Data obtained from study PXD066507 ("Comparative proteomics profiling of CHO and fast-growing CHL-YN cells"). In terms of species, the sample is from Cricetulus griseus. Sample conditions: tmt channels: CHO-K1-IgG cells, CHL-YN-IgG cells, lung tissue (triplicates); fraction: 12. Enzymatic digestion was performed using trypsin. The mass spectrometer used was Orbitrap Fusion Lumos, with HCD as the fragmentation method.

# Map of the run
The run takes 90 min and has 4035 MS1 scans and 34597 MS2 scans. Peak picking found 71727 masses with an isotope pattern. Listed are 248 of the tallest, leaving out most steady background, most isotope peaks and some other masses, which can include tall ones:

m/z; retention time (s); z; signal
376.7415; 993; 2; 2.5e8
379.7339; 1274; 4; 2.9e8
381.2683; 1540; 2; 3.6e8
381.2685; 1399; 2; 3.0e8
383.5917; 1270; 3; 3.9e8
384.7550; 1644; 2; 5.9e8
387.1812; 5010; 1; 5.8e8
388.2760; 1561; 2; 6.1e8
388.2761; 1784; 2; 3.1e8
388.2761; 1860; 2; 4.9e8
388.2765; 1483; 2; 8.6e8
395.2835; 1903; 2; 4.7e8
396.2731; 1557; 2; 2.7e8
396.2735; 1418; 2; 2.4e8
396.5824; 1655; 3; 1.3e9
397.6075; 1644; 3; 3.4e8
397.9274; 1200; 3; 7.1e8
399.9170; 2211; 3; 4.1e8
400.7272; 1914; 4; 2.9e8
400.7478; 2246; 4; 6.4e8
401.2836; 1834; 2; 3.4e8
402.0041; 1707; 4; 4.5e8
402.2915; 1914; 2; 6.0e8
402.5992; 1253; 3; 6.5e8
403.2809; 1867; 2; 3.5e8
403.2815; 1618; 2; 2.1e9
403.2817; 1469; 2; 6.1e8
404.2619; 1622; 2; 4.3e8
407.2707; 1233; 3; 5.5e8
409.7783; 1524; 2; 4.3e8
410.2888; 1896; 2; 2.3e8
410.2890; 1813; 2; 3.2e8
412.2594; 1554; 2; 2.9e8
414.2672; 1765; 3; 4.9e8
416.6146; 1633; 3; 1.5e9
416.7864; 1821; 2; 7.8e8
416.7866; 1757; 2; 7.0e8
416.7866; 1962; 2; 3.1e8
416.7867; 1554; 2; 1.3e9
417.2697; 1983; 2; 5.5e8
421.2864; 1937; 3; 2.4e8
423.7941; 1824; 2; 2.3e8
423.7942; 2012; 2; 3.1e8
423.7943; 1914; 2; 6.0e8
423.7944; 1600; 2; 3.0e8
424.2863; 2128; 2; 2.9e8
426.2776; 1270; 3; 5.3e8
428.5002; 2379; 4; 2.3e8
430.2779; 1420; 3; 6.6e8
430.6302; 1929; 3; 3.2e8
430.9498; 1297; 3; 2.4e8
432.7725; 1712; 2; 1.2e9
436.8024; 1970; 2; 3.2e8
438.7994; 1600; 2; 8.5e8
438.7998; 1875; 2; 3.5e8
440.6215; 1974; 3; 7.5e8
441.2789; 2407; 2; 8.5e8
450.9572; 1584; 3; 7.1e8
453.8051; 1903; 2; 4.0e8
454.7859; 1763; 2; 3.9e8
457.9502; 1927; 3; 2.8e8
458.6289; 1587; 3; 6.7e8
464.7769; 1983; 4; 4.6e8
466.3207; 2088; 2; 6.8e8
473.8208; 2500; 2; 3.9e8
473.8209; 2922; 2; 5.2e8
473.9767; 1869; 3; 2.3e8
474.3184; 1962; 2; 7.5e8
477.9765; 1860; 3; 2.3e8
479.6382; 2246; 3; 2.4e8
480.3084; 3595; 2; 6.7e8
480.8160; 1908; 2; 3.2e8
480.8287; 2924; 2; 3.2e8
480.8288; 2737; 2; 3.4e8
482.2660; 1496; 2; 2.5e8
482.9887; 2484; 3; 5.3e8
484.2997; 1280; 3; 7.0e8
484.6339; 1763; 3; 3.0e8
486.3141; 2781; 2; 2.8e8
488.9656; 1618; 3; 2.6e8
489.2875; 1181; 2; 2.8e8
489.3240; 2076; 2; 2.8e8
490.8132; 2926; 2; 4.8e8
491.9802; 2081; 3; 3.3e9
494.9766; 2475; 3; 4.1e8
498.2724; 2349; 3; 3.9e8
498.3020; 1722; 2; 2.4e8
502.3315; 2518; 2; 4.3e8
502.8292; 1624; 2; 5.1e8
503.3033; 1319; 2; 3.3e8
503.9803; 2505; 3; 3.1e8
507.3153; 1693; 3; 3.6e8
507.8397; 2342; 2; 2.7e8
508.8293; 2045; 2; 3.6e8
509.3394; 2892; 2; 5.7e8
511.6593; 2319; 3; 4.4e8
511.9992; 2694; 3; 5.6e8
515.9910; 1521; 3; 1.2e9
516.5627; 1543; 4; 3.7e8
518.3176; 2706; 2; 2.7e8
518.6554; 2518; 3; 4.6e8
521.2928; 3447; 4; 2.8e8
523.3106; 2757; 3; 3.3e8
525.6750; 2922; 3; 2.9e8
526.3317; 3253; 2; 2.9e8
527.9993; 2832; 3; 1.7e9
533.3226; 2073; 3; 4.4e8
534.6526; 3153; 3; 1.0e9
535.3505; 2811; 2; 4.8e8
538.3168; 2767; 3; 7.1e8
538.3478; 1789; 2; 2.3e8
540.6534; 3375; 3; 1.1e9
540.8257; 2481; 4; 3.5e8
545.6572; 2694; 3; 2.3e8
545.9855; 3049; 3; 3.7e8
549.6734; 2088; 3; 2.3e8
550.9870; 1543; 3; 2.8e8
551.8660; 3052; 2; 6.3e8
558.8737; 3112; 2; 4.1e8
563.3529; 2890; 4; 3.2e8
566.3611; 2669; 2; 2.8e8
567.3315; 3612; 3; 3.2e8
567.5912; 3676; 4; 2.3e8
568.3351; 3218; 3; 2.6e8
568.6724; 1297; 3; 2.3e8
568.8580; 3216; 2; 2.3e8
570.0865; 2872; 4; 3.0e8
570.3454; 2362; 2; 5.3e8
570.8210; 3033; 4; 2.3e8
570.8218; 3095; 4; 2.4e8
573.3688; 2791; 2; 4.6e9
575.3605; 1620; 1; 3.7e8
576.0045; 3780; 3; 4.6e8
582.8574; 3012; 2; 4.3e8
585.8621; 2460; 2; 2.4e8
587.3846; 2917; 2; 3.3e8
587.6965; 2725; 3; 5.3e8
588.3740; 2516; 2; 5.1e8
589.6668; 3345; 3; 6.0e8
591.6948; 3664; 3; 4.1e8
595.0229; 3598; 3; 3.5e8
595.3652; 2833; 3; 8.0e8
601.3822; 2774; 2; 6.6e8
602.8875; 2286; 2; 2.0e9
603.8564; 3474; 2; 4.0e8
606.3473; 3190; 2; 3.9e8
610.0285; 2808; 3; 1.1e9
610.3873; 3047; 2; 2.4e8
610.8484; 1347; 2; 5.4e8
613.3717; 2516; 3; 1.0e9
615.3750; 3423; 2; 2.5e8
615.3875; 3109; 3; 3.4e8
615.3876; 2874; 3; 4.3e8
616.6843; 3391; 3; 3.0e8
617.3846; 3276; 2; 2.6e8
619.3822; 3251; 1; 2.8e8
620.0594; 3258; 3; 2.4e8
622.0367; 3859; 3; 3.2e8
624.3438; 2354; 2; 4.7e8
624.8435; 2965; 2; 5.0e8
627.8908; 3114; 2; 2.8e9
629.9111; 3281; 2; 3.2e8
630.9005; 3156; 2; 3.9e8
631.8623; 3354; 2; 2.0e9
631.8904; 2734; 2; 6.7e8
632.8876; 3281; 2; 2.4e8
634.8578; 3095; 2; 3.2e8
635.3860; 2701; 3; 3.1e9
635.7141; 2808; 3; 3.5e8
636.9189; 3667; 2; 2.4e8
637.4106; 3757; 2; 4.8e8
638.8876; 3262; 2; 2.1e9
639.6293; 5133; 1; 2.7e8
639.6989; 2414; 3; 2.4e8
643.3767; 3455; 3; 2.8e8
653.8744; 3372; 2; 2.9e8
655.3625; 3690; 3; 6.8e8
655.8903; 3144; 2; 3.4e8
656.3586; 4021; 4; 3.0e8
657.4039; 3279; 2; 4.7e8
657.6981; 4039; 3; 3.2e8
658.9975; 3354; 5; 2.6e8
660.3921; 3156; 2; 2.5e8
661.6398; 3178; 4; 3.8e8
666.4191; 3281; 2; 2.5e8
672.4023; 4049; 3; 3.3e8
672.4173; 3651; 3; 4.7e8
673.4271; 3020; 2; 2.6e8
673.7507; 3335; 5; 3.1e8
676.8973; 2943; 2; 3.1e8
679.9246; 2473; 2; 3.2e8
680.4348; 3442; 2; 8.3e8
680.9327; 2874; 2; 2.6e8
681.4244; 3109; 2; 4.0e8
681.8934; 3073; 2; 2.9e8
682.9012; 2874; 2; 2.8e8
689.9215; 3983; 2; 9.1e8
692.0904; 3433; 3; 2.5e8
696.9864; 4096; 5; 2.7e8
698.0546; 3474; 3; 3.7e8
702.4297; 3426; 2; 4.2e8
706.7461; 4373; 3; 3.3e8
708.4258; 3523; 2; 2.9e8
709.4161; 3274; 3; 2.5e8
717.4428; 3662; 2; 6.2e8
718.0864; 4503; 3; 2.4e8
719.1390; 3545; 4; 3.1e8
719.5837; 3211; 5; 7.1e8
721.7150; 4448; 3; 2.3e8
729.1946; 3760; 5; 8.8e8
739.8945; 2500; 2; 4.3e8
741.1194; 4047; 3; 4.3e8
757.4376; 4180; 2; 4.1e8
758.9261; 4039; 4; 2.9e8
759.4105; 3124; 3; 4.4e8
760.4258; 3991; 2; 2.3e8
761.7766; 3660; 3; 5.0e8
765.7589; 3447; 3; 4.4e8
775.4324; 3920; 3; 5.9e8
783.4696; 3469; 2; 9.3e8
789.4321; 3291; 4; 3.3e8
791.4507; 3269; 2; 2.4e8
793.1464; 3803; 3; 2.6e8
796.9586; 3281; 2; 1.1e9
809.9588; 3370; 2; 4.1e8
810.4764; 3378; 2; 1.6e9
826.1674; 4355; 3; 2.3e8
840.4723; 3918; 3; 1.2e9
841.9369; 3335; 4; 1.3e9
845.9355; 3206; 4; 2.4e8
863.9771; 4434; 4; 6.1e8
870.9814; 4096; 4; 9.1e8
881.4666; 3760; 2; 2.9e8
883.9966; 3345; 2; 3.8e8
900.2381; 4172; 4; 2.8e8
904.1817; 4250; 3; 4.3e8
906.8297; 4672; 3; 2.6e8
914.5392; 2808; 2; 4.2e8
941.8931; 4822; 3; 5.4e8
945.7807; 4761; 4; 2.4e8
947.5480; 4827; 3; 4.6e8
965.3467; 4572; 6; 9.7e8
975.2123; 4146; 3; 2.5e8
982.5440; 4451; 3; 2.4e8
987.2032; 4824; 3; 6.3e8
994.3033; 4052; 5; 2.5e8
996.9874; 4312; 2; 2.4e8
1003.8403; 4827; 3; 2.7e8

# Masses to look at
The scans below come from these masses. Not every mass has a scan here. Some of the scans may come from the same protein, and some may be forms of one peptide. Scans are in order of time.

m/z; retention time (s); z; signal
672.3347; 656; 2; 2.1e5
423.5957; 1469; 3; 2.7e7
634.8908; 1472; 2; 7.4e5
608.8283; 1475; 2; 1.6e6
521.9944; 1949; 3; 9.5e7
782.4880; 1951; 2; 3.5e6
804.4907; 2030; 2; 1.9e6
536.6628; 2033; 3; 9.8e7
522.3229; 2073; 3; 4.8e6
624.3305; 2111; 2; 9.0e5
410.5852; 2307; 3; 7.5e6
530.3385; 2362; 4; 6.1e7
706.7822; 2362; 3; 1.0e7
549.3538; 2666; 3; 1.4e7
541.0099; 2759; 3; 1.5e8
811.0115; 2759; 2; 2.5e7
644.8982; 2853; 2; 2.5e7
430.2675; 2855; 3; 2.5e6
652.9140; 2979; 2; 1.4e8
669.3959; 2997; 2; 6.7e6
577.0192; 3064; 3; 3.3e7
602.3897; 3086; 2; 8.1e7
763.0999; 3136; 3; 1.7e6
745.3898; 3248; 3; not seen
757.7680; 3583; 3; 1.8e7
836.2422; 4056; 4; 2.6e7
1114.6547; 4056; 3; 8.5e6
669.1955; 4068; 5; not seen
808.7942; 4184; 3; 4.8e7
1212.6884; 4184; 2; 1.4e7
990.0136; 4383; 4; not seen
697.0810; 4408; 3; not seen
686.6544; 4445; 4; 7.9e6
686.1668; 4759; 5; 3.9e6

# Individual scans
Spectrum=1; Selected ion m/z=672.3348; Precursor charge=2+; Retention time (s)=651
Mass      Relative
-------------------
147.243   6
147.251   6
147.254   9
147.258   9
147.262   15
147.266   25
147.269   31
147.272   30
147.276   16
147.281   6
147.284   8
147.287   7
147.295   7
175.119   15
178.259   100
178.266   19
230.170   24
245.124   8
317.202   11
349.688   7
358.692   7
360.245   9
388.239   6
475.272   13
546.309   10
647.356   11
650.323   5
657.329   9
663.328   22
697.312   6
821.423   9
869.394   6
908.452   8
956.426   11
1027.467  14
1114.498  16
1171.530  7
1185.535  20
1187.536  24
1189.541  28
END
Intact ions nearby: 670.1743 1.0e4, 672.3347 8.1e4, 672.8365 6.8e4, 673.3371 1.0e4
Call: (tmt)-SASATSSSSSSR
Posterior probability: 99%
Other possibilities: none in contention
Protein: Cyclin dependent kinase 13 (A0A8C2MQN1)
Fragment ions:
ion	m/z
y1	175.119
tag ion	230.170
y2-NH3	245.124
b1	317.202
a2	360.245
b2	388.239
b3	475.272
b4	546.309
b5	647.356
p-H2O 2+	663.328
y7	697.312
b7	821.423
y9	869.394
b8	908.452
y10	956.426
y11	1027.467

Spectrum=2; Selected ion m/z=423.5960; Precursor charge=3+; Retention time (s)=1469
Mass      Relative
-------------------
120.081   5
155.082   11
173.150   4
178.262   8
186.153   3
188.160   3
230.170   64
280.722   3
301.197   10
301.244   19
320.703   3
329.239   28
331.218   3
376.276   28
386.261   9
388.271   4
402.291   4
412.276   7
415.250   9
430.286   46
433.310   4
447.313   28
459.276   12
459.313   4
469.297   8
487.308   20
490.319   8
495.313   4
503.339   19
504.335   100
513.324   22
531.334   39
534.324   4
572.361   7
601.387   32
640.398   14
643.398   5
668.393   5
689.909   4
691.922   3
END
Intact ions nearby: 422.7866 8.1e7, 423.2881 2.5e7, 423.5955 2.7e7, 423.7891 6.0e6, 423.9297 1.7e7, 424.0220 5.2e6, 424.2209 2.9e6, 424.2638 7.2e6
Call: (tmt)-VTTHPGAK(tmt)
Posterior probability: 99%
Other possibilities: none in contention
Protein: protein deglycase (Park7, G3IEU2)
Fragment ions:
ion	m/z
internal-PG	155.082
tag ion	230.170
y4 2+	301.197
a1	301.244
b1	329.239
y1	376.276
a2	402.291
b2-H2O	412.276
b2	430.286
y2	447.313
y3-NH3	487.308
a3	503.339
y3	504.335
b3-H2O	513.324
b3	531.334
y4	601.387
a4	640.398
b4	668.393

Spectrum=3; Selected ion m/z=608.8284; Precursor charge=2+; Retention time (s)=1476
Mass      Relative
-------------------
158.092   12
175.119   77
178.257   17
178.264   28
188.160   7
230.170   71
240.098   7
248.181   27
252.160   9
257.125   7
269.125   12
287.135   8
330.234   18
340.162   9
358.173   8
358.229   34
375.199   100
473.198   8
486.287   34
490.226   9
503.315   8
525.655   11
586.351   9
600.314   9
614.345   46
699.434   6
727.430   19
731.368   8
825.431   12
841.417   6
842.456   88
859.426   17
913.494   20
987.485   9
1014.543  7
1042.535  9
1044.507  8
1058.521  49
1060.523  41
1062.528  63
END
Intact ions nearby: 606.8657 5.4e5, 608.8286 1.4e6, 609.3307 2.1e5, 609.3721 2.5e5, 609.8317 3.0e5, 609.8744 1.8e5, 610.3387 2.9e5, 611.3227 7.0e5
Call: (tmt)-QQQLDAER
Posterior probability: 99%
Other possibilities: none in contention
Protein: Gem nuclear organelle associated protein 8 (Gemin8, A0A8C2LWK8)
Fragment ions:
ion	m/z
y1-NH3	158.092
y1	175.119
tag ion	230.170
internal-QQ	257.125
y2-NH3	287.135
a1	330.234
y3-NH3	358.173
b1	358.229
y3	375.199
y4-NH3	473.198
b2	486.287
y4	490.226
a3	586.351
p-NH3 2+	600.314
b3	614.345
a4	699.434
b4	727.430
y6	731.368
b5-NH3	825.431
y7-H2O	841.417
b5	842.456
y7	859.426
b6	913.494
a7	1014.543
b7	1042.535

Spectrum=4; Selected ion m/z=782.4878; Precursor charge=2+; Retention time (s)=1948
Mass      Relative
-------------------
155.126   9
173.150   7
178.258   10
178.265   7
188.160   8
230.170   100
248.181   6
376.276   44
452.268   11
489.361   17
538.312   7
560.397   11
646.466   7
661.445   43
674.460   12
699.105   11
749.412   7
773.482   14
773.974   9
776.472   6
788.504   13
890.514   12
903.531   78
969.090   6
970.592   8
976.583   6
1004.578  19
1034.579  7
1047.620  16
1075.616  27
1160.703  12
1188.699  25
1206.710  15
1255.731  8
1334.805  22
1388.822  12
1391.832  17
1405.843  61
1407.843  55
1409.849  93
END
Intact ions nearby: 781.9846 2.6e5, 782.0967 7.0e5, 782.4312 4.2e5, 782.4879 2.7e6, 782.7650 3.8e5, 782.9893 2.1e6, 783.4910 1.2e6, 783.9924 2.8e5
Call: (tmt)-SK(tmt)NDTALK(tmt)
Posterior probability: 99%
Other possibilities: none in contention
Protein: Fatty acid synthase (Fasn, G3GXD7)
Fragment ions:
ion	m/z
tag ion	230.170
y1	376.276
b4 2+	452.268
y2	489.361
b6 2+	538.312
y3	560.397
a2	646.466
y4	661.445
b2	674.460
p-H2O 2+	773.482
p-NH3 2+	773.974
y5	776.472
b3	788.504
y6	890.514
b4	903.531
a5	976.583
b5	1004.578
a6	1047.620
b6	1075.616
a7	1160.703
b7	1188.699

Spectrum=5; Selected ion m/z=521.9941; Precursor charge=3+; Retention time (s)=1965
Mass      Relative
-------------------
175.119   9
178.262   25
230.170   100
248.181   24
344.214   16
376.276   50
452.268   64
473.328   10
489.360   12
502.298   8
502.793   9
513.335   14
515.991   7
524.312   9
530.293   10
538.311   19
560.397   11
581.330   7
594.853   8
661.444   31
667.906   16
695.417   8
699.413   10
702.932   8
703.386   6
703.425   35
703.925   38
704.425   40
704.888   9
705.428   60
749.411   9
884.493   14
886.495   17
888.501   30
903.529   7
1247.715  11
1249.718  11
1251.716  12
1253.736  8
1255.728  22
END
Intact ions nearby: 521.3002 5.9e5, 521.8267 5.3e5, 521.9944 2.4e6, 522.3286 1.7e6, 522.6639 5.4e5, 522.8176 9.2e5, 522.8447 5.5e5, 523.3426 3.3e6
Same neutral mass as scan 4, in a different charge state and at about the same time. Shared peaks include that scan's b4, b4 2+, b6 2+, y1, y2, y3 and y4.
Call: (tmt)-SK(tmt)NDTALK(tmt)
Posterior probability: 99%
Other possibilities: none in contention
Protein: Fatty acid synthase (Fasn, G3GXD7)
Fragment ions:
ion	m/z
tag ion	230.170
y1	376.276
b4 2+	452.268
y2	489.360
b5 2+	502.793
p-H2O 3+	515.991
b6 2+	538.311
y3	560.397
b7 2+	594.853
y4	661.444
b4	903.529

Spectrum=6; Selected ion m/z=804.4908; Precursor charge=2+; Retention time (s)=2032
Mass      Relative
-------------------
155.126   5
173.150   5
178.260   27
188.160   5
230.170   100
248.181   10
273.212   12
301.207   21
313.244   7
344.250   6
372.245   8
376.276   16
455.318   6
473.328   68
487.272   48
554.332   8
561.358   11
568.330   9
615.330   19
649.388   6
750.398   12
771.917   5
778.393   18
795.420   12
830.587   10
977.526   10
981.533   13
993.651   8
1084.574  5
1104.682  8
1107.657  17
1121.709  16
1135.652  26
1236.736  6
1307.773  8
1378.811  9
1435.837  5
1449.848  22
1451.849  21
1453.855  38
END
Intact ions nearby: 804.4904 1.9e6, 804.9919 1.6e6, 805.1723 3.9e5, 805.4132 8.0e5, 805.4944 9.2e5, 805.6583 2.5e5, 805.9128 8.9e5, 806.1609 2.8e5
Call: (tmt)-AADQYK(tmt)PK(tmt)
Posterior probability: 99%
Other possibilities: none in contention
Protein: Fatty acid synthase (Fasn, G3GXD7)
Fragment ions:
ion	m/z
tag ion	230.170
a1	273.212
b1	301.207
a2	344.250
b2	372.245
y1	376.276
y2-H2O	455.318
y2	473.328
b3	487.272
y5 2+	561.358
b6 2+	568.330
b4	615.330
internal-QYK(tmt)	649.388
a5	750.398
b5	778.393
y3	830.587
y4	993.651
y5-NH3	1104.682
a6	1107.657
y5	1121.709
b6	1135.652
y6	1236.736
y7	1307.773

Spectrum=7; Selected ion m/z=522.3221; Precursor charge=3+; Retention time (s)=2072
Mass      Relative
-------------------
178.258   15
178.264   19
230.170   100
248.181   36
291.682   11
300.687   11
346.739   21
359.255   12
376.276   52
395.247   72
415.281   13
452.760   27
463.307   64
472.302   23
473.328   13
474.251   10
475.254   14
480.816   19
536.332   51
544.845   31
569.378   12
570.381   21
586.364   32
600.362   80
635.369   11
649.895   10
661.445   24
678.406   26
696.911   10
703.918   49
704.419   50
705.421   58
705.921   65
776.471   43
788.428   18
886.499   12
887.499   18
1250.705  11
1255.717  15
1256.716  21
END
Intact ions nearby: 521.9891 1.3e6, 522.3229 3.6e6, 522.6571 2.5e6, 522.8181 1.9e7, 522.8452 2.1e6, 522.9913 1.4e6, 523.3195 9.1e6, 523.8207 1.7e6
Call: (tmt)-SK(tmt)N(deam)DTALK(tmt)
Posterior probability: 40%
Other possibilities: none in contention
Protein: Fatty acid synthase (Fasn, G3GXD7), if the peptide is right
Fragment ions:
ion	m/z
tag ion	230.170
y1	376.276
b3 2+	395.247
b4 2+	452.760
y4	661.445
y5	776.471
b4-H2O	886.499

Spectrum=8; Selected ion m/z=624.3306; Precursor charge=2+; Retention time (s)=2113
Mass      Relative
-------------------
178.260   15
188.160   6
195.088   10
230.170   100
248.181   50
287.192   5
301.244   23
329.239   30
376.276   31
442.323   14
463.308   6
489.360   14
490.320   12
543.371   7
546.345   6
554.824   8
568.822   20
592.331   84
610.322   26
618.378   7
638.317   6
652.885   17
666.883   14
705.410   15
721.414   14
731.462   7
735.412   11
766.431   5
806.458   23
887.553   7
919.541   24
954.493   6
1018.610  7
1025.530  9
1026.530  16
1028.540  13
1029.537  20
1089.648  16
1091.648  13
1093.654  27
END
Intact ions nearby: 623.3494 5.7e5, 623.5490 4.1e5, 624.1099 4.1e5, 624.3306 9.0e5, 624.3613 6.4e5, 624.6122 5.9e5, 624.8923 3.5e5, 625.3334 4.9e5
Call: (tmt)-GMGYM(ox)SK(tmt)
Posterior probability: 65%
Other possibilities: none in contention
Protein: Coronin (Coro1c, G3HI96), if the peptide is right
Fragment ions:
ion	m/z
tag ion	230.170
b1	287.192
y1	376.276
y2	463.308
y3-CH4SO	546.345
y3-H2O	592.331
a4	610.322
b4	638.317
y5-CH4SO	766.431

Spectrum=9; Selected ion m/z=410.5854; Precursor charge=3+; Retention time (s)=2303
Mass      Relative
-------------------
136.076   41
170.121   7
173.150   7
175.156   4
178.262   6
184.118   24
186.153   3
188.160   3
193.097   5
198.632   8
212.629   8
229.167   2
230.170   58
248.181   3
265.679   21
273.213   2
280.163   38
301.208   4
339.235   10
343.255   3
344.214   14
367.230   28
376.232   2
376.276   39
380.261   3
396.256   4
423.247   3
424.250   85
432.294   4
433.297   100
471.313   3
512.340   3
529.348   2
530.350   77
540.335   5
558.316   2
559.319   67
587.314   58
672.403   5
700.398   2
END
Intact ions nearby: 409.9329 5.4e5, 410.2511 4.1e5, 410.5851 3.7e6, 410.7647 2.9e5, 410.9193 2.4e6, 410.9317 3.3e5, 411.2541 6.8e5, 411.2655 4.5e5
Call: (tmt)-HGYIPGK(tmt)
Posterior probability: 99%
Other possibilities: none in contention
Protein: Coronin (Coro1c, G3HI96)
Fragment ions:
ion	m/z
immonium Y	136.076
b1 2+	184.118
b2 2+	212.629
tag ion	230.170
y3 2+	265.679
a1	339.235
b1	367.230
y1	376.276
a2	396.256
b2	424.250
y2	433.297
y3-H2O	512.340
y3	530.350
a3	559.319
b3	587.314
a4	672.403
b4	700.398

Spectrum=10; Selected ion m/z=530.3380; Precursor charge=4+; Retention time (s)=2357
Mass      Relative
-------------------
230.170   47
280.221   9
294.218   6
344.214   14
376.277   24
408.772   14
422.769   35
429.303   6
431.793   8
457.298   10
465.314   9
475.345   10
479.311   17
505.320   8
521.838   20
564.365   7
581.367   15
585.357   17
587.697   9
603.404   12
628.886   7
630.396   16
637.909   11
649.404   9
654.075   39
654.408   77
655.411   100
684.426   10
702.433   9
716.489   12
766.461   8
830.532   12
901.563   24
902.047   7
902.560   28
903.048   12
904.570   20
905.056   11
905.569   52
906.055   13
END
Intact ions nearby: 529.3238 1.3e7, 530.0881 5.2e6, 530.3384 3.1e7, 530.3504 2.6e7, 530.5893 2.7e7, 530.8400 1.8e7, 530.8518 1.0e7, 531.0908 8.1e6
Call: (tmt)-K(tmt)QEIVAEK(tmt)EK(tmt)
Posterior probability: 99%
Other possibilities: none in contention
Protein: Coronin (Coro1c, G3HI96)
Fragment ions:
ion	m/z
tag ion	230.170
b1 2+	294.218
y1	376.277
b3 2+	422.769
y3 2+	431.793
b4 2+	479.311
y2	505.320
b6 2+	564.365
y6 2+	581.367
b7 2+	628.886
y7 2+	637.909
y8 2+	702.433
y9 2+	766.461

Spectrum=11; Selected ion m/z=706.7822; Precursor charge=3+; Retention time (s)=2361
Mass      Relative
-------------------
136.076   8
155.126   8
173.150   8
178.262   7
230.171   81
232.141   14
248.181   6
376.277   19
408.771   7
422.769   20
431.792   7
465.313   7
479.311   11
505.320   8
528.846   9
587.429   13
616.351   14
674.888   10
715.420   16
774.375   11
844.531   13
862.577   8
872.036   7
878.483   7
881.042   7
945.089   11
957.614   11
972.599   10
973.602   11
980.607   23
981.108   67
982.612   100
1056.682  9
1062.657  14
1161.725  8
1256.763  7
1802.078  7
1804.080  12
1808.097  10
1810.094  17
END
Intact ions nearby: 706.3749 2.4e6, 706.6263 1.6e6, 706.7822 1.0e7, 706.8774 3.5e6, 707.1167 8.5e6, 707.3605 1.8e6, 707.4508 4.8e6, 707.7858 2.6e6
The same neutral mass as scan 10, in a different charge state and at about the same time. The peaks in common include scan 10's b3 2+, b4 2+, y1, y2 and y3 2+.
Call: (tmt)-K(tmt)QEIVAEK(tmt)EK(tmt)
Posterior probability: 99%
Other possibilities: none in contention
Protein: Coronin (Coro1c, G3HI96)
Fragment ions:
ion	m/z
tag ion	230.171
y1	376.277
b3 2+	422.769
y3 2+	431.792
b4 2+	479.311
y2	505.320
b5 2+	528.846
b1	587.429
internal-EK(tmt)E	616.351
b3	844.531
y3	862.577
b9 2+	872.036
b4	957.614
y4-H2O	973.602
b5	1056.682
y5	1062.657
y6	1161.725
b7	1256.763

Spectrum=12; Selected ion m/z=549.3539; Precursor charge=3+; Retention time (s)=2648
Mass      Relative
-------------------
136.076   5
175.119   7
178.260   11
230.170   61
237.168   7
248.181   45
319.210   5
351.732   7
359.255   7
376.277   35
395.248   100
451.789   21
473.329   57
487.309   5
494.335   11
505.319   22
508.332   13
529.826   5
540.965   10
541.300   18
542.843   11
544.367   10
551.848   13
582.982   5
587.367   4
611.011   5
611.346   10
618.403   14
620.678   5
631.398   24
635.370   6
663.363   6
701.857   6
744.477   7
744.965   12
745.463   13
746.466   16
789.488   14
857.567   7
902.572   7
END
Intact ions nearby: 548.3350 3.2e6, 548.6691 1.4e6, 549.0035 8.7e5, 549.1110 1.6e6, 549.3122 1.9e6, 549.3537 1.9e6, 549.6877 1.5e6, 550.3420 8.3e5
Call: (tmt)-K(tmt)SDLISAPK(tmt)
Posterior probability: 99%
Other possibilities: none in contention
Protein: Coronin (Coro1c, G3HI96)
Fragment ions:
ion	m/z
tag ion	230.170
y2 2+	237.168
y1	376.277
b3 2+	395.248
b4 2+	451.789
y2	473.329
b5 2+	508.332
b6-H2O 2+	542.843
y3	544.367
b6 2+	551.848
b7 2+	587.367
y4	631.398
y5	744.477
b3	789.488
y6	857.567
b4	902.572

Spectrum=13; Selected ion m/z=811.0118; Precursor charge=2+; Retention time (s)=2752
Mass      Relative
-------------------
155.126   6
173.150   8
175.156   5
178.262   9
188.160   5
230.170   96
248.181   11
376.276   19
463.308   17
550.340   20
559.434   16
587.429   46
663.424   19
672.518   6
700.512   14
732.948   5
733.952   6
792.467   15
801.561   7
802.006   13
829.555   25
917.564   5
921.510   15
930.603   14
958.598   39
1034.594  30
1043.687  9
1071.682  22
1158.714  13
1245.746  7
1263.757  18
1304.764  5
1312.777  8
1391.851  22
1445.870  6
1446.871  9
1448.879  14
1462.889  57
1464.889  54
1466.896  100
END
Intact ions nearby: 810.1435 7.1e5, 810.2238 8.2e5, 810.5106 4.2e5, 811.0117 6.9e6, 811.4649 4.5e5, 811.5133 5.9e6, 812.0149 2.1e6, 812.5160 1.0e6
Call: (tmt)-K(tmt)LEELSSK(tmt)
Posterior probability: 99%
Other possibilities: none in contention
Protein: Fatty acid synthase (Fasn, G3GXD7)
Fragment ions:
ion	m/z
tag ion	230.170
y1	376.276
y2	463.308
y3	550.340
a1	559.434
b1	587.429
y4	663.424
a2	672.518
b2	700.512
y5	792.467
a3	801.561
p-H2O 2+	802.006
b3	829.555
y6	921.510
a4	930.603
b4	958.598
y7	1034.594
a5	1043.687
b5	1071.682
b6	1158.714
b7	1245.746

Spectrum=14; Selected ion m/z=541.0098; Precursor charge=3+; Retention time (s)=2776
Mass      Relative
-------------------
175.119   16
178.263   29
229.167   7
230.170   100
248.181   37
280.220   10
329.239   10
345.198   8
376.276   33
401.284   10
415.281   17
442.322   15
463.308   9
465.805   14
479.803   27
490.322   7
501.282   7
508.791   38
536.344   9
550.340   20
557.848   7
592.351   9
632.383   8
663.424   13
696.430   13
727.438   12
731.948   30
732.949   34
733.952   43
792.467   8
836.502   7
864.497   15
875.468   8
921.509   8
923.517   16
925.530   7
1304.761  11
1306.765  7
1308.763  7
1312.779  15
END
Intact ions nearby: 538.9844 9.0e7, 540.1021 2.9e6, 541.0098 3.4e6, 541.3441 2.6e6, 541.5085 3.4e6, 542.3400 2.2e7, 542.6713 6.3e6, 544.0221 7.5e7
The same neutral mass as scan 13, at another charge and at about the same time. Shared peaks include scan 13's y1, y2, y3, y4, y5 and y6.
Call: (tmt)-K(tmt)LEELSSK(tmt)
Posterior probability: 99%
Other possibilities: none in contention
Protein: Fatty acid synthase (Fasn, G3GXD7)
Fragment ions:
ion	m/z
tag ion	230.170
y1	376.276
b3 2+	415.281
y2	463.308
b4 2+	479.803
y7-H2O 2+	508.791
b5 2+	536.344
y3	550.340
y4	663.424
y5	792.467
y6	921.509

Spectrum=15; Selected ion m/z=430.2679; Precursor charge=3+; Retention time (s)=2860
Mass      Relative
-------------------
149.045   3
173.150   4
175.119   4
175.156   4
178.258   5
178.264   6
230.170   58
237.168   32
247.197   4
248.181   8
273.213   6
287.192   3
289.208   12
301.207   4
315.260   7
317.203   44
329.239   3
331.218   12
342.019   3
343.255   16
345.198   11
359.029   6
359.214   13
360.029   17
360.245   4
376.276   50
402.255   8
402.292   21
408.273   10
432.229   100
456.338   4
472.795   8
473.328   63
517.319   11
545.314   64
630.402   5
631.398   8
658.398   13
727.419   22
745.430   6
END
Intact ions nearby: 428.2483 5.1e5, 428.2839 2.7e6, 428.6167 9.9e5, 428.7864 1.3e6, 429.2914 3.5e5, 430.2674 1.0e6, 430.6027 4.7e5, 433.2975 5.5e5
Against scan 12, the neutral mass is about 357.26 Da lighter. The peaks in common include scan 12's y1, y2, y2 2+ and y4. Moved by the same mass: that scan's b3 to 432.229 (b2 here), b4 to 545.314 (b3 here).
Call: (tmt)-SDLISAPK(tmt)
Posterior probability: 99%
Other possibilities: none in contention
Protein: Coronin (Coro1c, G3HI96)
Fragment ions:
ion	m/z
tag ion	230.170
y2 2+	237.168
a1	289.208
b1	317.203
y1	376.276
b2	432.229
y2	473.328
a3	517.319
b3	545.314
a4	630.402
y4	631.398
b4	658.398
b5-H2O	727.419
b5	745.430

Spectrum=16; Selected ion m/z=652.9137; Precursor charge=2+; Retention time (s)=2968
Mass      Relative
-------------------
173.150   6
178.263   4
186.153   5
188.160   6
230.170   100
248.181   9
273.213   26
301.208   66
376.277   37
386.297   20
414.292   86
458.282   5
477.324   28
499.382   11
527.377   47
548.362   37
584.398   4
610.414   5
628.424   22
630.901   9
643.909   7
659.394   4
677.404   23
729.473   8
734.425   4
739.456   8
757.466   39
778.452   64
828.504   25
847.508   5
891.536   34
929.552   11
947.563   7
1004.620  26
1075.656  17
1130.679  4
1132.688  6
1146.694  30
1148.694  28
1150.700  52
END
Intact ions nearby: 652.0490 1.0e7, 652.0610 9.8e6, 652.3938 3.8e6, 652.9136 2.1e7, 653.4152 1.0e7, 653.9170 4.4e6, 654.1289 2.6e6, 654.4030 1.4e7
Call: (tmt)-ALITEATK(tmt)
Posterior probability: 99%
Other possibilities: none in contention
Protein: Fatty acid synthase (Fasn, G3GXD7)
Fragment ions:
ion	m/z
tag ion	230.170
a1	273.213
b1	301.208
y1	376.277
a2	386.297
b2	414.292
y2	477.324
a3	499.382
b3	527.377
y3	548.362
b4-H2O	610.414
b4	628.424
p-H2O 2+	643.909
y4-H2O	659.394
y4	677.404
a5	729.473
b5-H2O	739.456
b5	757.466
y5	778.452
b6	828.504
y6	891.536
b7	929.552
y7	1004.620

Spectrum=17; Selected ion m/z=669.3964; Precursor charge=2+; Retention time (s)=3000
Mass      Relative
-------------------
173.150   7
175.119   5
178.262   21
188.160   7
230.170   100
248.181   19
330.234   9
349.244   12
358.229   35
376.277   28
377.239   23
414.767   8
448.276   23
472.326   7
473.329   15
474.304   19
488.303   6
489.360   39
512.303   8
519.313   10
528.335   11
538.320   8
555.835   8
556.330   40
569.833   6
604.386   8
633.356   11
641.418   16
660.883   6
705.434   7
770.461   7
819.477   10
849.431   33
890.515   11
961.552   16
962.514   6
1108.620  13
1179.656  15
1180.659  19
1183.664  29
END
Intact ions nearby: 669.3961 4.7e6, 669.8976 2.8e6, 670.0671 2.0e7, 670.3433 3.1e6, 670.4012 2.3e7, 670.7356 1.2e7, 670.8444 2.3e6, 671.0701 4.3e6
Call: (tmt)-FAANTDLK(tmt)
Posterior probability: 99%
Other possibilities: none in contention
Protein: ADP-dependent glucokinase (Adpgk, G3HEJ5)
Fragment ions:
ion	m/z
tag ion	230.170
a1	349.244
y1	376.277
b1	377.239
b2	448.276
y2	489.360
b3	519.313
y3	604.386
b4	633.356
p-NH3 2+	660.883
y4	705.434
y5	819.477
b6	849.431
y6	890.515
y7	961.552
b7	962.514

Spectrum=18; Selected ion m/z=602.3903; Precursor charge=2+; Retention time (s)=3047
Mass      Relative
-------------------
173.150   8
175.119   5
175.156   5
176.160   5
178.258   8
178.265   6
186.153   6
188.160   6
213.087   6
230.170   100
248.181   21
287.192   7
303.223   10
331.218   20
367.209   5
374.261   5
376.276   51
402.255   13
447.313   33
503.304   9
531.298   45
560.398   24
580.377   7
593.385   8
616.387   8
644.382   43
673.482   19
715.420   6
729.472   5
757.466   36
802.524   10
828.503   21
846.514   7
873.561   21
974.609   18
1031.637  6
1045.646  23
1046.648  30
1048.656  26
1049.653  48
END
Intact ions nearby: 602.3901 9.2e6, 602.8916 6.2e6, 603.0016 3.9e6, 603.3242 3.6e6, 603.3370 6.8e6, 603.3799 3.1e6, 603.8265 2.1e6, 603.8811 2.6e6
Call: (tmt)-TAELLAK(tmt)
Posterior probability: 90%
Other possibilities: (tmt)-TAEILAK(tmt) - 5%
Protein: RNA polymerase-associated protein RTF1 homolog (Rtf1, A0A8C2M4A2)
Fragment ions for the leading candidate:
ion	m/z
tag ion	230.170
a1	303.223
b1	331.218
a2	374.261
y1	376.276
b2	402.255
y2	447.313
a3	503.304
b3	531.298
y3	560.398
p-H2O 2+	593.385
a4	616.387
b4	644.382
y4	673.482
a5	729.472
b5	757.466
y5	802.524
b6	828.503
y6	873.561

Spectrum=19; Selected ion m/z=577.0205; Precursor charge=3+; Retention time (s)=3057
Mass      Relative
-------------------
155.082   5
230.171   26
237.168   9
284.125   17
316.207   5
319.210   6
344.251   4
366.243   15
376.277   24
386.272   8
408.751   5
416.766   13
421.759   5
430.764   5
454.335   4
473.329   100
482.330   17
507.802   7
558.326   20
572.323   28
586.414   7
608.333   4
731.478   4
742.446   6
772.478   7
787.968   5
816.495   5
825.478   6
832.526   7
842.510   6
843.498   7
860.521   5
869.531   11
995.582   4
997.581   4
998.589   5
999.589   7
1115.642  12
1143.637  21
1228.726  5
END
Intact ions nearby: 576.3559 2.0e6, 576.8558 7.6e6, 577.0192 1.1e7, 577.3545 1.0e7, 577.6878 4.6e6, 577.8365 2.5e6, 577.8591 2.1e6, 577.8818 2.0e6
Call: (tmt)-RIPYTPGEIPK(tmt)
Posterior probability: 99%
Other possibilities: none in contention
Protein: UDP-glucose 6-dehydrogenase (LOC100770435, A0A8C2MC28)
Fragment ions:
ion	m/z
internal-PG	155.082
tag ion	230.171
y2 2+	237.168
internal-PGE	284.125
y1	376.277
b1	386.272
b5-H2O 2+	421.759
b5 2+	430.764
y2	473.329
b2-NH3	482.330
b7 2+	507.802
y8-H2O 2+	558.326
b8 2+	572.323
y3	586.414
b4-NH3	742.446
y5	772.478
a5	832.526
b5-H2O	842.510
b5-NH3	843.498
b5	860.521
y6	869.531
y8-H2O	1115.642
b8	1143.637

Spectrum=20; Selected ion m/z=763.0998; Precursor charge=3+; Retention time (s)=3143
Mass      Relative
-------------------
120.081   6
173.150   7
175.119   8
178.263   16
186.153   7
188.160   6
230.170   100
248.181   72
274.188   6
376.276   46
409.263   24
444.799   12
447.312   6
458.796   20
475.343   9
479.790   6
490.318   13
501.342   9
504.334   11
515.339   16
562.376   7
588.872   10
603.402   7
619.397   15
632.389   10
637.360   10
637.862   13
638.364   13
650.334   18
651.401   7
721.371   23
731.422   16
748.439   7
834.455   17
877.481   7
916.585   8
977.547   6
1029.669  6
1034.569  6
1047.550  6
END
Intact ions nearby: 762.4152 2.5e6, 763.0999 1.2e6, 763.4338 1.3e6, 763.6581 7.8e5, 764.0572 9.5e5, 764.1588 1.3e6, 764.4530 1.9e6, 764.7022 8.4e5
Call: (tmt)-TK(tmt)EVIFSM(ox)EEGSVK(tmt)
Posterior probability: 99%
Other possibilities: none in contention
Protein: Echinoderm microtubule-associated protein-like 2 isoform X3 (Eml2, A0A9J7H7E2)
Fragment ions:
ion	m/z
immonium F	120.081
tag ion	230.170
y1	376.276
b3 2+	409.263
b4 2+	458.796
y2	475.343
b5 2+	515.339
y3	562.376
b6 2+	588.872
y4	619.397
b7 2+	632.389
y5	748.439
y6	877.481
b4	916.585
b5	1029.669
y8-CH4SO	1047.550

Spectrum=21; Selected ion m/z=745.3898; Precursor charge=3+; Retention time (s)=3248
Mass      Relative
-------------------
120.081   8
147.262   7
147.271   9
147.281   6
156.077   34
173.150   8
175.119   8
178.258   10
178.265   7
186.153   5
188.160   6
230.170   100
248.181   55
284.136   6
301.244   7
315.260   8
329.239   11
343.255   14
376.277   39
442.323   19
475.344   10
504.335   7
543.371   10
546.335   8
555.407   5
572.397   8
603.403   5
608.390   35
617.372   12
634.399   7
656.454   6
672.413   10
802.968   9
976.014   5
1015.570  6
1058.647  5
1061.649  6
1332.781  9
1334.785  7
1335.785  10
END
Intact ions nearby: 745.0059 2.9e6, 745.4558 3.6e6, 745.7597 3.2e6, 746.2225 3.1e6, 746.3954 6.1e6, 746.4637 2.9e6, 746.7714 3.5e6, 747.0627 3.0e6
Call: (tmt)-LVTISK(tmt)DPYEAC(cam)DGAH
Posterior probability: 99%
Other possibilities: none in contention
Protein: UDP-glucose 6-dehydrogenase (LOC100770435, A0A8C2MC28)
Fragment ions:
ion	m/z
y1	156.077
tag ion	230.170
y3	284.136
a1	315.260
b1	343.255
b2	442.323
b3	543.371
b7 2+	608.390
b4	656.454
b10 2+	802.968
b13 2+	976.014

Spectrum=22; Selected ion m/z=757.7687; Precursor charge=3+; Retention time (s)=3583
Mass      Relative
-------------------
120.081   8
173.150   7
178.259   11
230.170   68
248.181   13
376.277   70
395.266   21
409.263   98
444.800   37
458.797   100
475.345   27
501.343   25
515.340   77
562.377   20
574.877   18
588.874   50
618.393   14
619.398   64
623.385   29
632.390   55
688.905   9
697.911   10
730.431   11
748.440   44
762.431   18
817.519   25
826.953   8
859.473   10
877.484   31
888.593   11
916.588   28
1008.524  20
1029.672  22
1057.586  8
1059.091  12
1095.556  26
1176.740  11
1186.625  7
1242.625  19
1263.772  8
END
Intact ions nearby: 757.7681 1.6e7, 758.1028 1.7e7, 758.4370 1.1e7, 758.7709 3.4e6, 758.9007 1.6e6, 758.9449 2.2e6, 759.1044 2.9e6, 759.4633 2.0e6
Relative to scan 20, this peptide measures about 15.99 Da lighter. Shared peaks include scan 20's b6 2+, b7 2+, y1, y2, y3, y4, y5 and y6.
Call: (tmt)-TK(tmt)EVIFSMEEGSVK(tmt)
Posterior probability: 99%
Other possibilities: none in contention
Protein: Echinoderm microtubule-associated protein-like 2 isoform X3 (Eml2, A0A9J7H7E2)
Fragment ions:
ion	m/z
immonium F	120.081
tag ion	230.170
y1	376.277
b3 2+	409.263
b4 2+	458.797
y2	475.345
b5 2+	515.340
y3	562.377
b6 2+	588.874
y4	619.398
b7-H2O 2+	623.385
b7 2+	632.390
b8-H2O 2+	688.905
b8 2+	697.911
y5-H2O	730.431
y5	748.440
b9 2+	762.431
b3	817.519
b10 2+	826.953
y6-H2O	859.473
y6	877.484
a4	888.593
b4	916.588
y7	1008.524
b5	1029.672
y8	1095.556
b6	1176.740
y9	1242.625
b7	1263.772

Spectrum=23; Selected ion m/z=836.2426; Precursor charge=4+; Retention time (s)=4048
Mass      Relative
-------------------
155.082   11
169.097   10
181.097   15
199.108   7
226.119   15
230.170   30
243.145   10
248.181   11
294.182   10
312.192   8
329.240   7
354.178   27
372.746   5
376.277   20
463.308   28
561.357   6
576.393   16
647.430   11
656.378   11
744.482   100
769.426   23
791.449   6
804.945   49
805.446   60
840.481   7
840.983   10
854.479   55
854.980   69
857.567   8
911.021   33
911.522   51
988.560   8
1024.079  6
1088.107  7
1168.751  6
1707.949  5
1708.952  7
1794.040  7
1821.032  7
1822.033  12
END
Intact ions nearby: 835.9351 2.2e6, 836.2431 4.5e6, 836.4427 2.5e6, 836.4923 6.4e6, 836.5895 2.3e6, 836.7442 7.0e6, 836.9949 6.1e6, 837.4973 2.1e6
Call: (tmt)-VLVQVREEEPEAVLPGAQPTLIPAISK(tmt)
Posterior probability: 99%
Other possibilities: none in contention
Protein: Fatty acid synthase (Fasn, G3GXD7)
Fragment ions:
ion	m/z
internal-PG	155.082
internal-PA	169.097
internal-PT-H2O	181.097
internal-PT	199.108
internal-QP	226.119
tag ion	230.170
internal-PTL-H2O	294.182
internal-PTL	312.192
b1	329.240
internal-PGAQ	354.178
y5 2+	372.746
y1	376.277
y2	463.308
y3	576.393
y4	647.430
b9 2+	656.378
y5	744.482
b11 2+	769.426
b12 2+	804.945
b12 2+ isotope	805.446
b13 2+	854.479
b13 2+ isotope	854.980
y6	857.567
b14 2+	911.021
b14 2+ isotope	911.522
y9	1168.751
b13	1707.949
b13 isotope	1708.952
b14	1821.032
b14 isotope	1822.033

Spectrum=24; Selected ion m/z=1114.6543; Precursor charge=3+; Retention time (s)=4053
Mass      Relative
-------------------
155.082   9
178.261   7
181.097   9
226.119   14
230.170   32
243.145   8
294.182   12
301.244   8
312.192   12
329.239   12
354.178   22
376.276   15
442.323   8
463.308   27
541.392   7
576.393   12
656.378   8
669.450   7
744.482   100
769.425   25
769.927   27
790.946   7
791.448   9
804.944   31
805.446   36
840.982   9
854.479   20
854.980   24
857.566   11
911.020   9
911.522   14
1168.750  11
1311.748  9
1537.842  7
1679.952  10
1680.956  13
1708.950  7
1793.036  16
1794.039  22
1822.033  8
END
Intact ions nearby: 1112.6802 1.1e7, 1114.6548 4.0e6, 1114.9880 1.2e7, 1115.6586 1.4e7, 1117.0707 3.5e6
Same neutral mass as scan 23, at another charge and at about the same time. Recurring here: that scan's b13 2+, b14 2+, y1, y2, y3, y5, y6 and y9.
Call: (tmt)-VLVQVREEEPEAVLPGAQPTLIPAISK(tmt)
Posterior probability: 99%
Other possibilities: none in contention
Protein: Fatty acid synthase (Fasn, G3GXD7)
Fragment ions:
ion	m/z
internal-PG	155.082
internal-QP	226.119
tag ion	230.170
internal-PTL-H2O	294.182
a1	301.244
internal-PTL	312.192
b1	329.239
internal-PGAQ	354.178
y1	376.276
b2	442.323
y2	463.308
b3	541.392
y3	576.393
b9 2+	656.378
b4	669.450
y5	744.482
b11 2+	769.425
b11 2+ isotope	769.927
b12 2+	804.944
b12 2+ isotope	805.446
b13 2+	854.479
b13 2+ isotope	854.980
y6	857.566
b14 2+	911.020
b14 2+ isotope	911.522
y9	1168.750
b9	1311.748
b11	1537.842

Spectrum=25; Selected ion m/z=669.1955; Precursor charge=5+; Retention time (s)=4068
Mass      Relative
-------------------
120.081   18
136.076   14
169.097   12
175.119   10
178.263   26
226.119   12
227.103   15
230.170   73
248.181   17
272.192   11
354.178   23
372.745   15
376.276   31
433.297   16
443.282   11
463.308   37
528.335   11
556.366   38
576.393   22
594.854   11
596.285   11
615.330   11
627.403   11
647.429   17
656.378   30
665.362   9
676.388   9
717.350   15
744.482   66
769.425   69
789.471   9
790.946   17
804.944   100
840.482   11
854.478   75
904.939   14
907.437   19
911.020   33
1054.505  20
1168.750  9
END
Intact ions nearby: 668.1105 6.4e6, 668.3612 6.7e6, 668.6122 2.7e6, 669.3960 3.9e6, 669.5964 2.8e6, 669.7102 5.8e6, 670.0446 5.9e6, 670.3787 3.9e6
Same neutral mass as scan 24, in a different charge state and at about the same time. Recurring here: that scan's b12 2+, b13 2+, b14 2+, y1, y2, y3, y5 and y9.
Call: (tmt)-VLVQVREEEPEAVLPGAQPTLIPAISK(tmt)
Posterior probability: 90%
Other possibilities: none in contention
Protein: Fatty acid synthase (Fasn, G3GXD7)
Fragment ions:
ion	m/z
internal-PA	169.097
internal-QP	226.119
internal-EP	227.103
tag ion	230.170
internal-PGAQ	354.178
y5 2+	372.745
y1	376.276
y2	463.308
y3	576.393
y4	647.429
b9 2+	656.378
y5	744.482
b11 2+	769.425
b12 2+	804.944
b13 2+	854.478
b14 2+	911.020
y9	1168.750

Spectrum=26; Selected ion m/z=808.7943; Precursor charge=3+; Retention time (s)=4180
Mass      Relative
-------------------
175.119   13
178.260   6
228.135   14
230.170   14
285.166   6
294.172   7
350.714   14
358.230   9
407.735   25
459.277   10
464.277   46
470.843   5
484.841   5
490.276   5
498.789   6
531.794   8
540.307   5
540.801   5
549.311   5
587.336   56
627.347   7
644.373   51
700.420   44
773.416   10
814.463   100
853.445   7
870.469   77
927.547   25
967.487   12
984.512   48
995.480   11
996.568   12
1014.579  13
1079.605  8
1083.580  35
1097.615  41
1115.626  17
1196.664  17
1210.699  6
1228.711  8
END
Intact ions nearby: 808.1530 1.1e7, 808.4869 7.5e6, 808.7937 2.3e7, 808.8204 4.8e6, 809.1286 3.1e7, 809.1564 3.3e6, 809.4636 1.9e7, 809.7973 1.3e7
Call: (tmt)-QTQLNLSTLLVNPEGPTLTR
Posterior probability: 99%
Other possibilities: none in contention
Protein: Fatty acid synthase (Fasn, G3GXD7)
Fragment ions:
ion	m/z
y1	175.119
internal-LN	228.135
tag ion	230.170
b1	358.230
b2	459.277
b3	587.336
y6-NH3	627.347
y6	644.373
b4	700.420
y7	773.416
b5	814.463
y8-NH3	853.445
y8	870.469
b6	927.547
y9-NH3	967.487
y9	984.512
b7-H2O	996.568
b7	1014.579
y10	1083.580
b8-H2O	1097.615
b8	1115.626
y11	1196.664
b9-H2O	1210.699
b9	1228.711

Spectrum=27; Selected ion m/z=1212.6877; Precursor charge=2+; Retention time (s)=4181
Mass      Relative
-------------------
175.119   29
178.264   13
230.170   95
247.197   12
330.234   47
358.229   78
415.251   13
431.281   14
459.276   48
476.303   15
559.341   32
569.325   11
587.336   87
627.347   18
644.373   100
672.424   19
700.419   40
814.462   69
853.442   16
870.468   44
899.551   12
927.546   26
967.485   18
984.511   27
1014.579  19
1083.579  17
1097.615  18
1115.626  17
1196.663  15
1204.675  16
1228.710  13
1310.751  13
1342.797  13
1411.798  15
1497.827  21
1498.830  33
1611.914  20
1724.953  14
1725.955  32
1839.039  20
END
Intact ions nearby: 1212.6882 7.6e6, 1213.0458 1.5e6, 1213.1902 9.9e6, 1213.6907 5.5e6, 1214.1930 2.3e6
The same neutral mass as scan 26, at another charge and at about the same time. Shared peaks include that scan's b8, b9, y1, y6, y8, y9, y10 and y11.
Call: (tmt)-QTQLNLSTLLVNPEGPTLTR
Posterior probability: 99%
Other possibilities: none in contention
Protein: Fatty acid synthase (Fasn, G3GXD7)
Fragment ions:
ion	m/z
y1	175.119
tag ion	230.170
a1	330.234
b1	358.229
a2	431.281
b2	459.276
a3	559.341
b3-H2O	569.325
b3	587.336
y6-NH3	627.347
y6	644.373
a4	672.424
b4	700.419
b5	814.462
y8-NH3	853.442
y8	870.468
a6	899.551
b6	927.546
y9-NH3	967.485
y9	984.511
b7	1014.579
y10	1083.579
b8-H2O	1097.615
b8	1115.626
y11	1196.663
b9	1228.710
y14	1497.827
y14 isotope	1498.830
y16	1724.953

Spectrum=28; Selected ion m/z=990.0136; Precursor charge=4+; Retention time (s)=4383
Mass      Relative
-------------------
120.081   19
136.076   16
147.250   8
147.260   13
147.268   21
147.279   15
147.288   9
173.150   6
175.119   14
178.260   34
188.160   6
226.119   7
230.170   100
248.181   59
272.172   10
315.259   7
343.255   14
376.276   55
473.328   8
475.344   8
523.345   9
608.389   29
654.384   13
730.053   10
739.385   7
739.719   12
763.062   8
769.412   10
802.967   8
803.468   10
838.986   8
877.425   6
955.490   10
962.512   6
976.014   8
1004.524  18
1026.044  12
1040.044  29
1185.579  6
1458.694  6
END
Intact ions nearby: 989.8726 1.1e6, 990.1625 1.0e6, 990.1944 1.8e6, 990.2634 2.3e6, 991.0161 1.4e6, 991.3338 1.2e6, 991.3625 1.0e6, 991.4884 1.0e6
Against scan 21, this peptide measures about 1722.88 Da heavier. The peaks in common include scan 21's b1, b7 2+, b10 2+ and b13 2+.
Call: (tmt)-LVTISK(tmt)DPYEAC(cam)DGAHALVIC(cam)TEWDMFK(tmt)
Posterior probability: 99%
Other possibilities: none in contention
Protein: UDP-glucose 6-dehydrogenase (LOC100770435, A0A8C2MC28)
Fragment ions:
ion	m/z
immonium F	120.081
immonium Y	136.076
tag ion	230.170
a1	315.259
b1	343.255
y1	376.276
y2	523.345
b7 2+	608.389
y3	654.384
b16 3+	739.385
b16 3+ isotope	739.719
b17 3+	763.062
y4	769.412
b10 2+	802.967
b10 2+ isotope	803.468
y5	955.490
b13 2+	976.014
b14 2+	1004.524
b15 2+	1040.044
y7	1185.579
y9	1458.694

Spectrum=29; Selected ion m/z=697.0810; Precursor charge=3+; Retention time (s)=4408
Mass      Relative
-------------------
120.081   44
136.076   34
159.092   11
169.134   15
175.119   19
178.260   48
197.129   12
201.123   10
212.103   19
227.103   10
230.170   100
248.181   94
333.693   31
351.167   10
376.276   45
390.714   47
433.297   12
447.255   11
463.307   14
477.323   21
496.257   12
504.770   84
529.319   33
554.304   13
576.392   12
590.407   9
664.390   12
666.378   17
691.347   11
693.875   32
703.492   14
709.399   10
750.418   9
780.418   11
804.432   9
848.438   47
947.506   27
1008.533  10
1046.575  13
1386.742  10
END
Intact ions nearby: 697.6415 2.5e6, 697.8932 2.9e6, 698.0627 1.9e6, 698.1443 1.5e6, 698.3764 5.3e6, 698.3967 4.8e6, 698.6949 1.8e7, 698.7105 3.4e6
Call: (tmt)-SLEDRVTAAVDLITK(tmt)
Posterior probability: 90%
Other possibilities: none in contention
Protein: Fatty acid synthase (Fasn, G3GXD7)
Fragment ions:
ion	m/z
tag ion	230.170
y1	376.276
y2	477.323
y3	590.407
b11 2+	693.875
y4	703.492
b12 2+	750.418
b11	1386.742

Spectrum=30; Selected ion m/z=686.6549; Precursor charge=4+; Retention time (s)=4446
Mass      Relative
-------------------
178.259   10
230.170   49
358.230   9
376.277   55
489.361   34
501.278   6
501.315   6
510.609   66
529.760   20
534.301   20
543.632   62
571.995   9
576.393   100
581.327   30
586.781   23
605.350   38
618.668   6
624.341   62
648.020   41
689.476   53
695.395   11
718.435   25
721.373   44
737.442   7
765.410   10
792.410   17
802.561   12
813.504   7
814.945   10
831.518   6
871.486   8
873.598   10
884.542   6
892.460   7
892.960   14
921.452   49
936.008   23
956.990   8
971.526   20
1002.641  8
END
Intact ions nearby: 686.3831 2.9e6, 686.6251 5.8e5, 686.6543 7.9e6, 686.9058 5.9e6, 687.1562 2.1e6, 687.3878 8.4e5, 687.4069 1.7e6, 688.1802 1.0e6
Call: (tmt)-QFTDAEHNK(tmt)VLEALLSLK(tmt)
Posterior probability: 99%
Other possibilities: none in contention
Protein: Fatty acid synthase (Fasn, G3GXD7)
Fragment ions:
ion	m/z
tag ion	230.170
b1	358.230
y1	376.277
y2	489.361
b9 3+	510.609
b7 2+	529.760
b10 3+	543.632
y3	576.393
b11 3+	581.327
b8 2+	586.781
b12 3+	624.341
b13 3+	648.020
y4	689.476
b4	721.373
b9 2+	765.410
b5	792.410
y5	802.561
b10 2+	814.945
b11 2+	871.486
y6	873.598
b6	921.452
b12 2+	936.008
b13 2+	971.526
y7	1002.641

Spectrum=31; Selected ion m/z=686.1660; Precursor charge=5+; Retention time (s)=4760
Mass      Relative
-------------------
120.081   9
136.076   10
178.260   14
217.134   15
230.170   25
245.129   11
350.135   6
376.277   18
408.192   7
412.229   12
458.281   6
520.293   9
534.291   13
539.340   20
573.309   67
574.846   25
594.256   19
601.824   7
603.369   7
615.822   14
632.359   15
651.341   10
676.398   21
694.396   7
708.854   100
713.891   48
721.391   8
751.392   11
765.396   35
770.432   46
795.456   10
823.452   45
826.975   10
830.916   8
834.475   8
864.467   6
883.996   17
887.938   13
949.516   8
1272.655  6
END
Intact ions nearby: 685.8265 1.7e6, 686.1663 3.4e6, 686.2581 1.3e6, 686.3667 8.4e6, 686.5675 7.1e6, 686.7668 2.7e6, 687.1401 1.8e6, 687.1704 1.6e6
Call: (tmt)-LDDIHPFYADLMNILYDK(tmt)DHYK(tmt)
Posterior probability: 99%
Other possibilities: none in contention
Protein: Nucleolar GTP-binding protein 1 (Gtpbp4, G3GR93)
Fragment ions:
ion	m/z
immonium F	120.081
immonium Y	136.076
internal-PF-CO	217.134
tag ion	230.170
internal-PF	245.129
internal-YAD	350.135
y1	376.277
internal-PFY	408.192
b5 2+	412.229
b2	458.281
b7 2+	534.291
y2	539.340
b3	573.309
y5 2+	574.846
internal-PFYAD	594.256
b8 2+	615.822
y6 2+	632.359
b9 2+	651.341
y3	676.398
b10 2+	708.854
y7 2+	713.891
b11 2+	765.396
y8 2+	770.432
a5	795.456
b5	823.452
y9 2+	826.975
b12 2+	830.916
y10 2+	883.996
b13 2+	887.938
y11 2+	949.516

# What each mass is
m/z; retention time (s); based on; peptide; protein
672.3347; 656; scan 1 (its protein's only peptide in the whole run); (tmt)-SASATSSSSSSR; Cyclin dependent kinase 13 (A0A8C2MQN1) (rests on one peptide)
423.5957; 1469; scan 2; (tmt)-VTTHPGAK(tmt); Park7
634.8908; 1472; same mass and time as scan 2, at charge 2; (tmt)-VTTHPGAK(tmt); Park7
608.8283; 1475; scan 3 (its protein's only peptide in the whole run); (tmt)-QQQLDAER; Gemin8 (rests on one peptide)
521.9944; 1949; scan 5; (tmt)-SK(tmt)NDTALK(tmt); Fasn
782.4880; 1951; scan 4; (tmt)-SK(tmt)NDTALK(tmt); Fasn
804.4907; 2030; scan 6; (tmt)-AADQYK(tmt)PK(tmt); Fasn
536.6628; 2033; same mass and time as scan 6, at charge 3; (tmt)-AADQYK(tmt)PK(tmt); Fasn
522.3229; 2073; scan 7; (tmt)-SK(tmt)N(deam)DTALK(tmt) (only a guess); Fasn, if the peptide is right
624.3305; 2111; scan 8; (tmt)-GMGYM(ox)SK(tmt) (uncertain); Coro1c, if the peptide is right
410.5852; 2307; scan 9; (tmt)-HGYIPGK(tmt); Coro1c
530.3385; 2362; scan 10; (tmt)-K(tmt)QEIVAEK(tmt)EK(tmt); Coro1c
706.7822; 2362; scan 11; (tmt)-K(tmt)QEIVAEK(tmt)EK(tmt); Coro1c
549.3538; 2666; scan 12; (tmt)-K(tmt)SDLISAPK(tmt); Coro1c
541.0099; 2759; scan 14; (tmt)-K(tmt)LEELSSK(tmt); Fasn
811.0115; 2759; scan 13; (tmt)-K(tmt)LEELSSK(tmt); Fasn
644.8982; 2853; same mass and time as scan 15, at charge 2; (tmt)-SDLISAPK(tmt); Coro1c
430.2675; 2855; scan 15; (tmt)-SDLISAPK(tmt); Coro1c
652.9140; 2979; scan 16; (tmt)-ALITEATK(tmt); Fasn
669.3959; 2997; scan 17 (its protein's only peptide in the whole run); (tmt)-FAANTDLK(tmt); Adpgk (rests on one peptide)
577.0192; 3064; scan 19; (tmt)-RIPYTPGEIPK(tmt); UDP-glucose 6-dehydrogenase (A0A8C2MC28)
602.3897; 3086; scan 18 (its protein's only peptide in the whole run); (tmt)-TAELLAK(tmt); Rtf1 (rests on one peptide)
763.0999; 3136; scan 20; (tmt)-TK(tmt)EVIFSM(ox)EEGSVK(tmt); Eml2
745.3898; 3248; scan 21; (tmt)-LVTISK(tmt)DPYEAC(cam)DGAH; UDP-glucose 6-dehydrogenase (A0A8C2MC28)
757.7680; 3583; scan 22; (tmt)-TK(tmt)EVIFSMEEGSVK(tmt); Eml2
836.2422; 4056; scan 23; (tmt)-VLVQVREEEPEAVLPGAQPTLIPAISK(tmt); Fasn
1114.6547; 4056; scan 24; (tmt)-VLVQVREEEPEAVLPGAQPTLIPAISK(tmt); Fasn
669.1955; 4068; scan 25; (tmt)-VLVQVREEEPEAVLPGAQPTLIPAISK(tmt); Fasn
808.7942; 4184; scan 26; (tmt)-QTQLNLSTLLVNPEGPTLTR; Fasn
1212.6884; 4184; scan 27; (tmt)-QTQLNLSTLLVNPEGPTLTR; Fasn
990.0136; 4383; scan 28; (tmt)-LVTISK(tmt)DPYEAC(cam)DGAHALVIC(cam)TEWDMFK(tmt); UDP-glucose 6-dehydrogenase (A0A8C2MC28)
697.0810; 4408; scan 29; (tmt)-SLEDRVTAAVDLITK(tmt); Fasn
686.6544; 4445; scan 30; (tmt)-QFTDAEHNK(tmt)VLEALLSLK(tmt); Fasn
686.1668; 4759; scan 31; (tmt)-LDDIHPFYADLMNILYDK(tmt)DHYK(tmt); Gtpbp4

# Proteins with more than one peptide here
- Scans 4, 5, 6, 13, 14, 16, 23, 24, 25, 26, 27, 29 and 30: 8 peptides of Fatty acid synthase (Fasn, G3GXD7). These scans cover residues 1844-1870, 1946-1953, 2179-2186, 2198-2225, 2366-2398 and 2421-2428 of its 2503 residues. Scan 7 may belong here too.
- Scans 9, 10, 11, 12 and 15: 4 peptides of Coronin (Coro1c, G3HI96). These scans cover residues 205-214, 392-398 and 419-427 of its 474 residues. Scan 8 may belong here too.
- Scans 19, 21 and 28: 3 peptides of UDP-glucose 6-dehydrogenase (LOC100770435, A0A8C2MC28). These scans cover residues 394-421 and 470-480 of its 493 residues.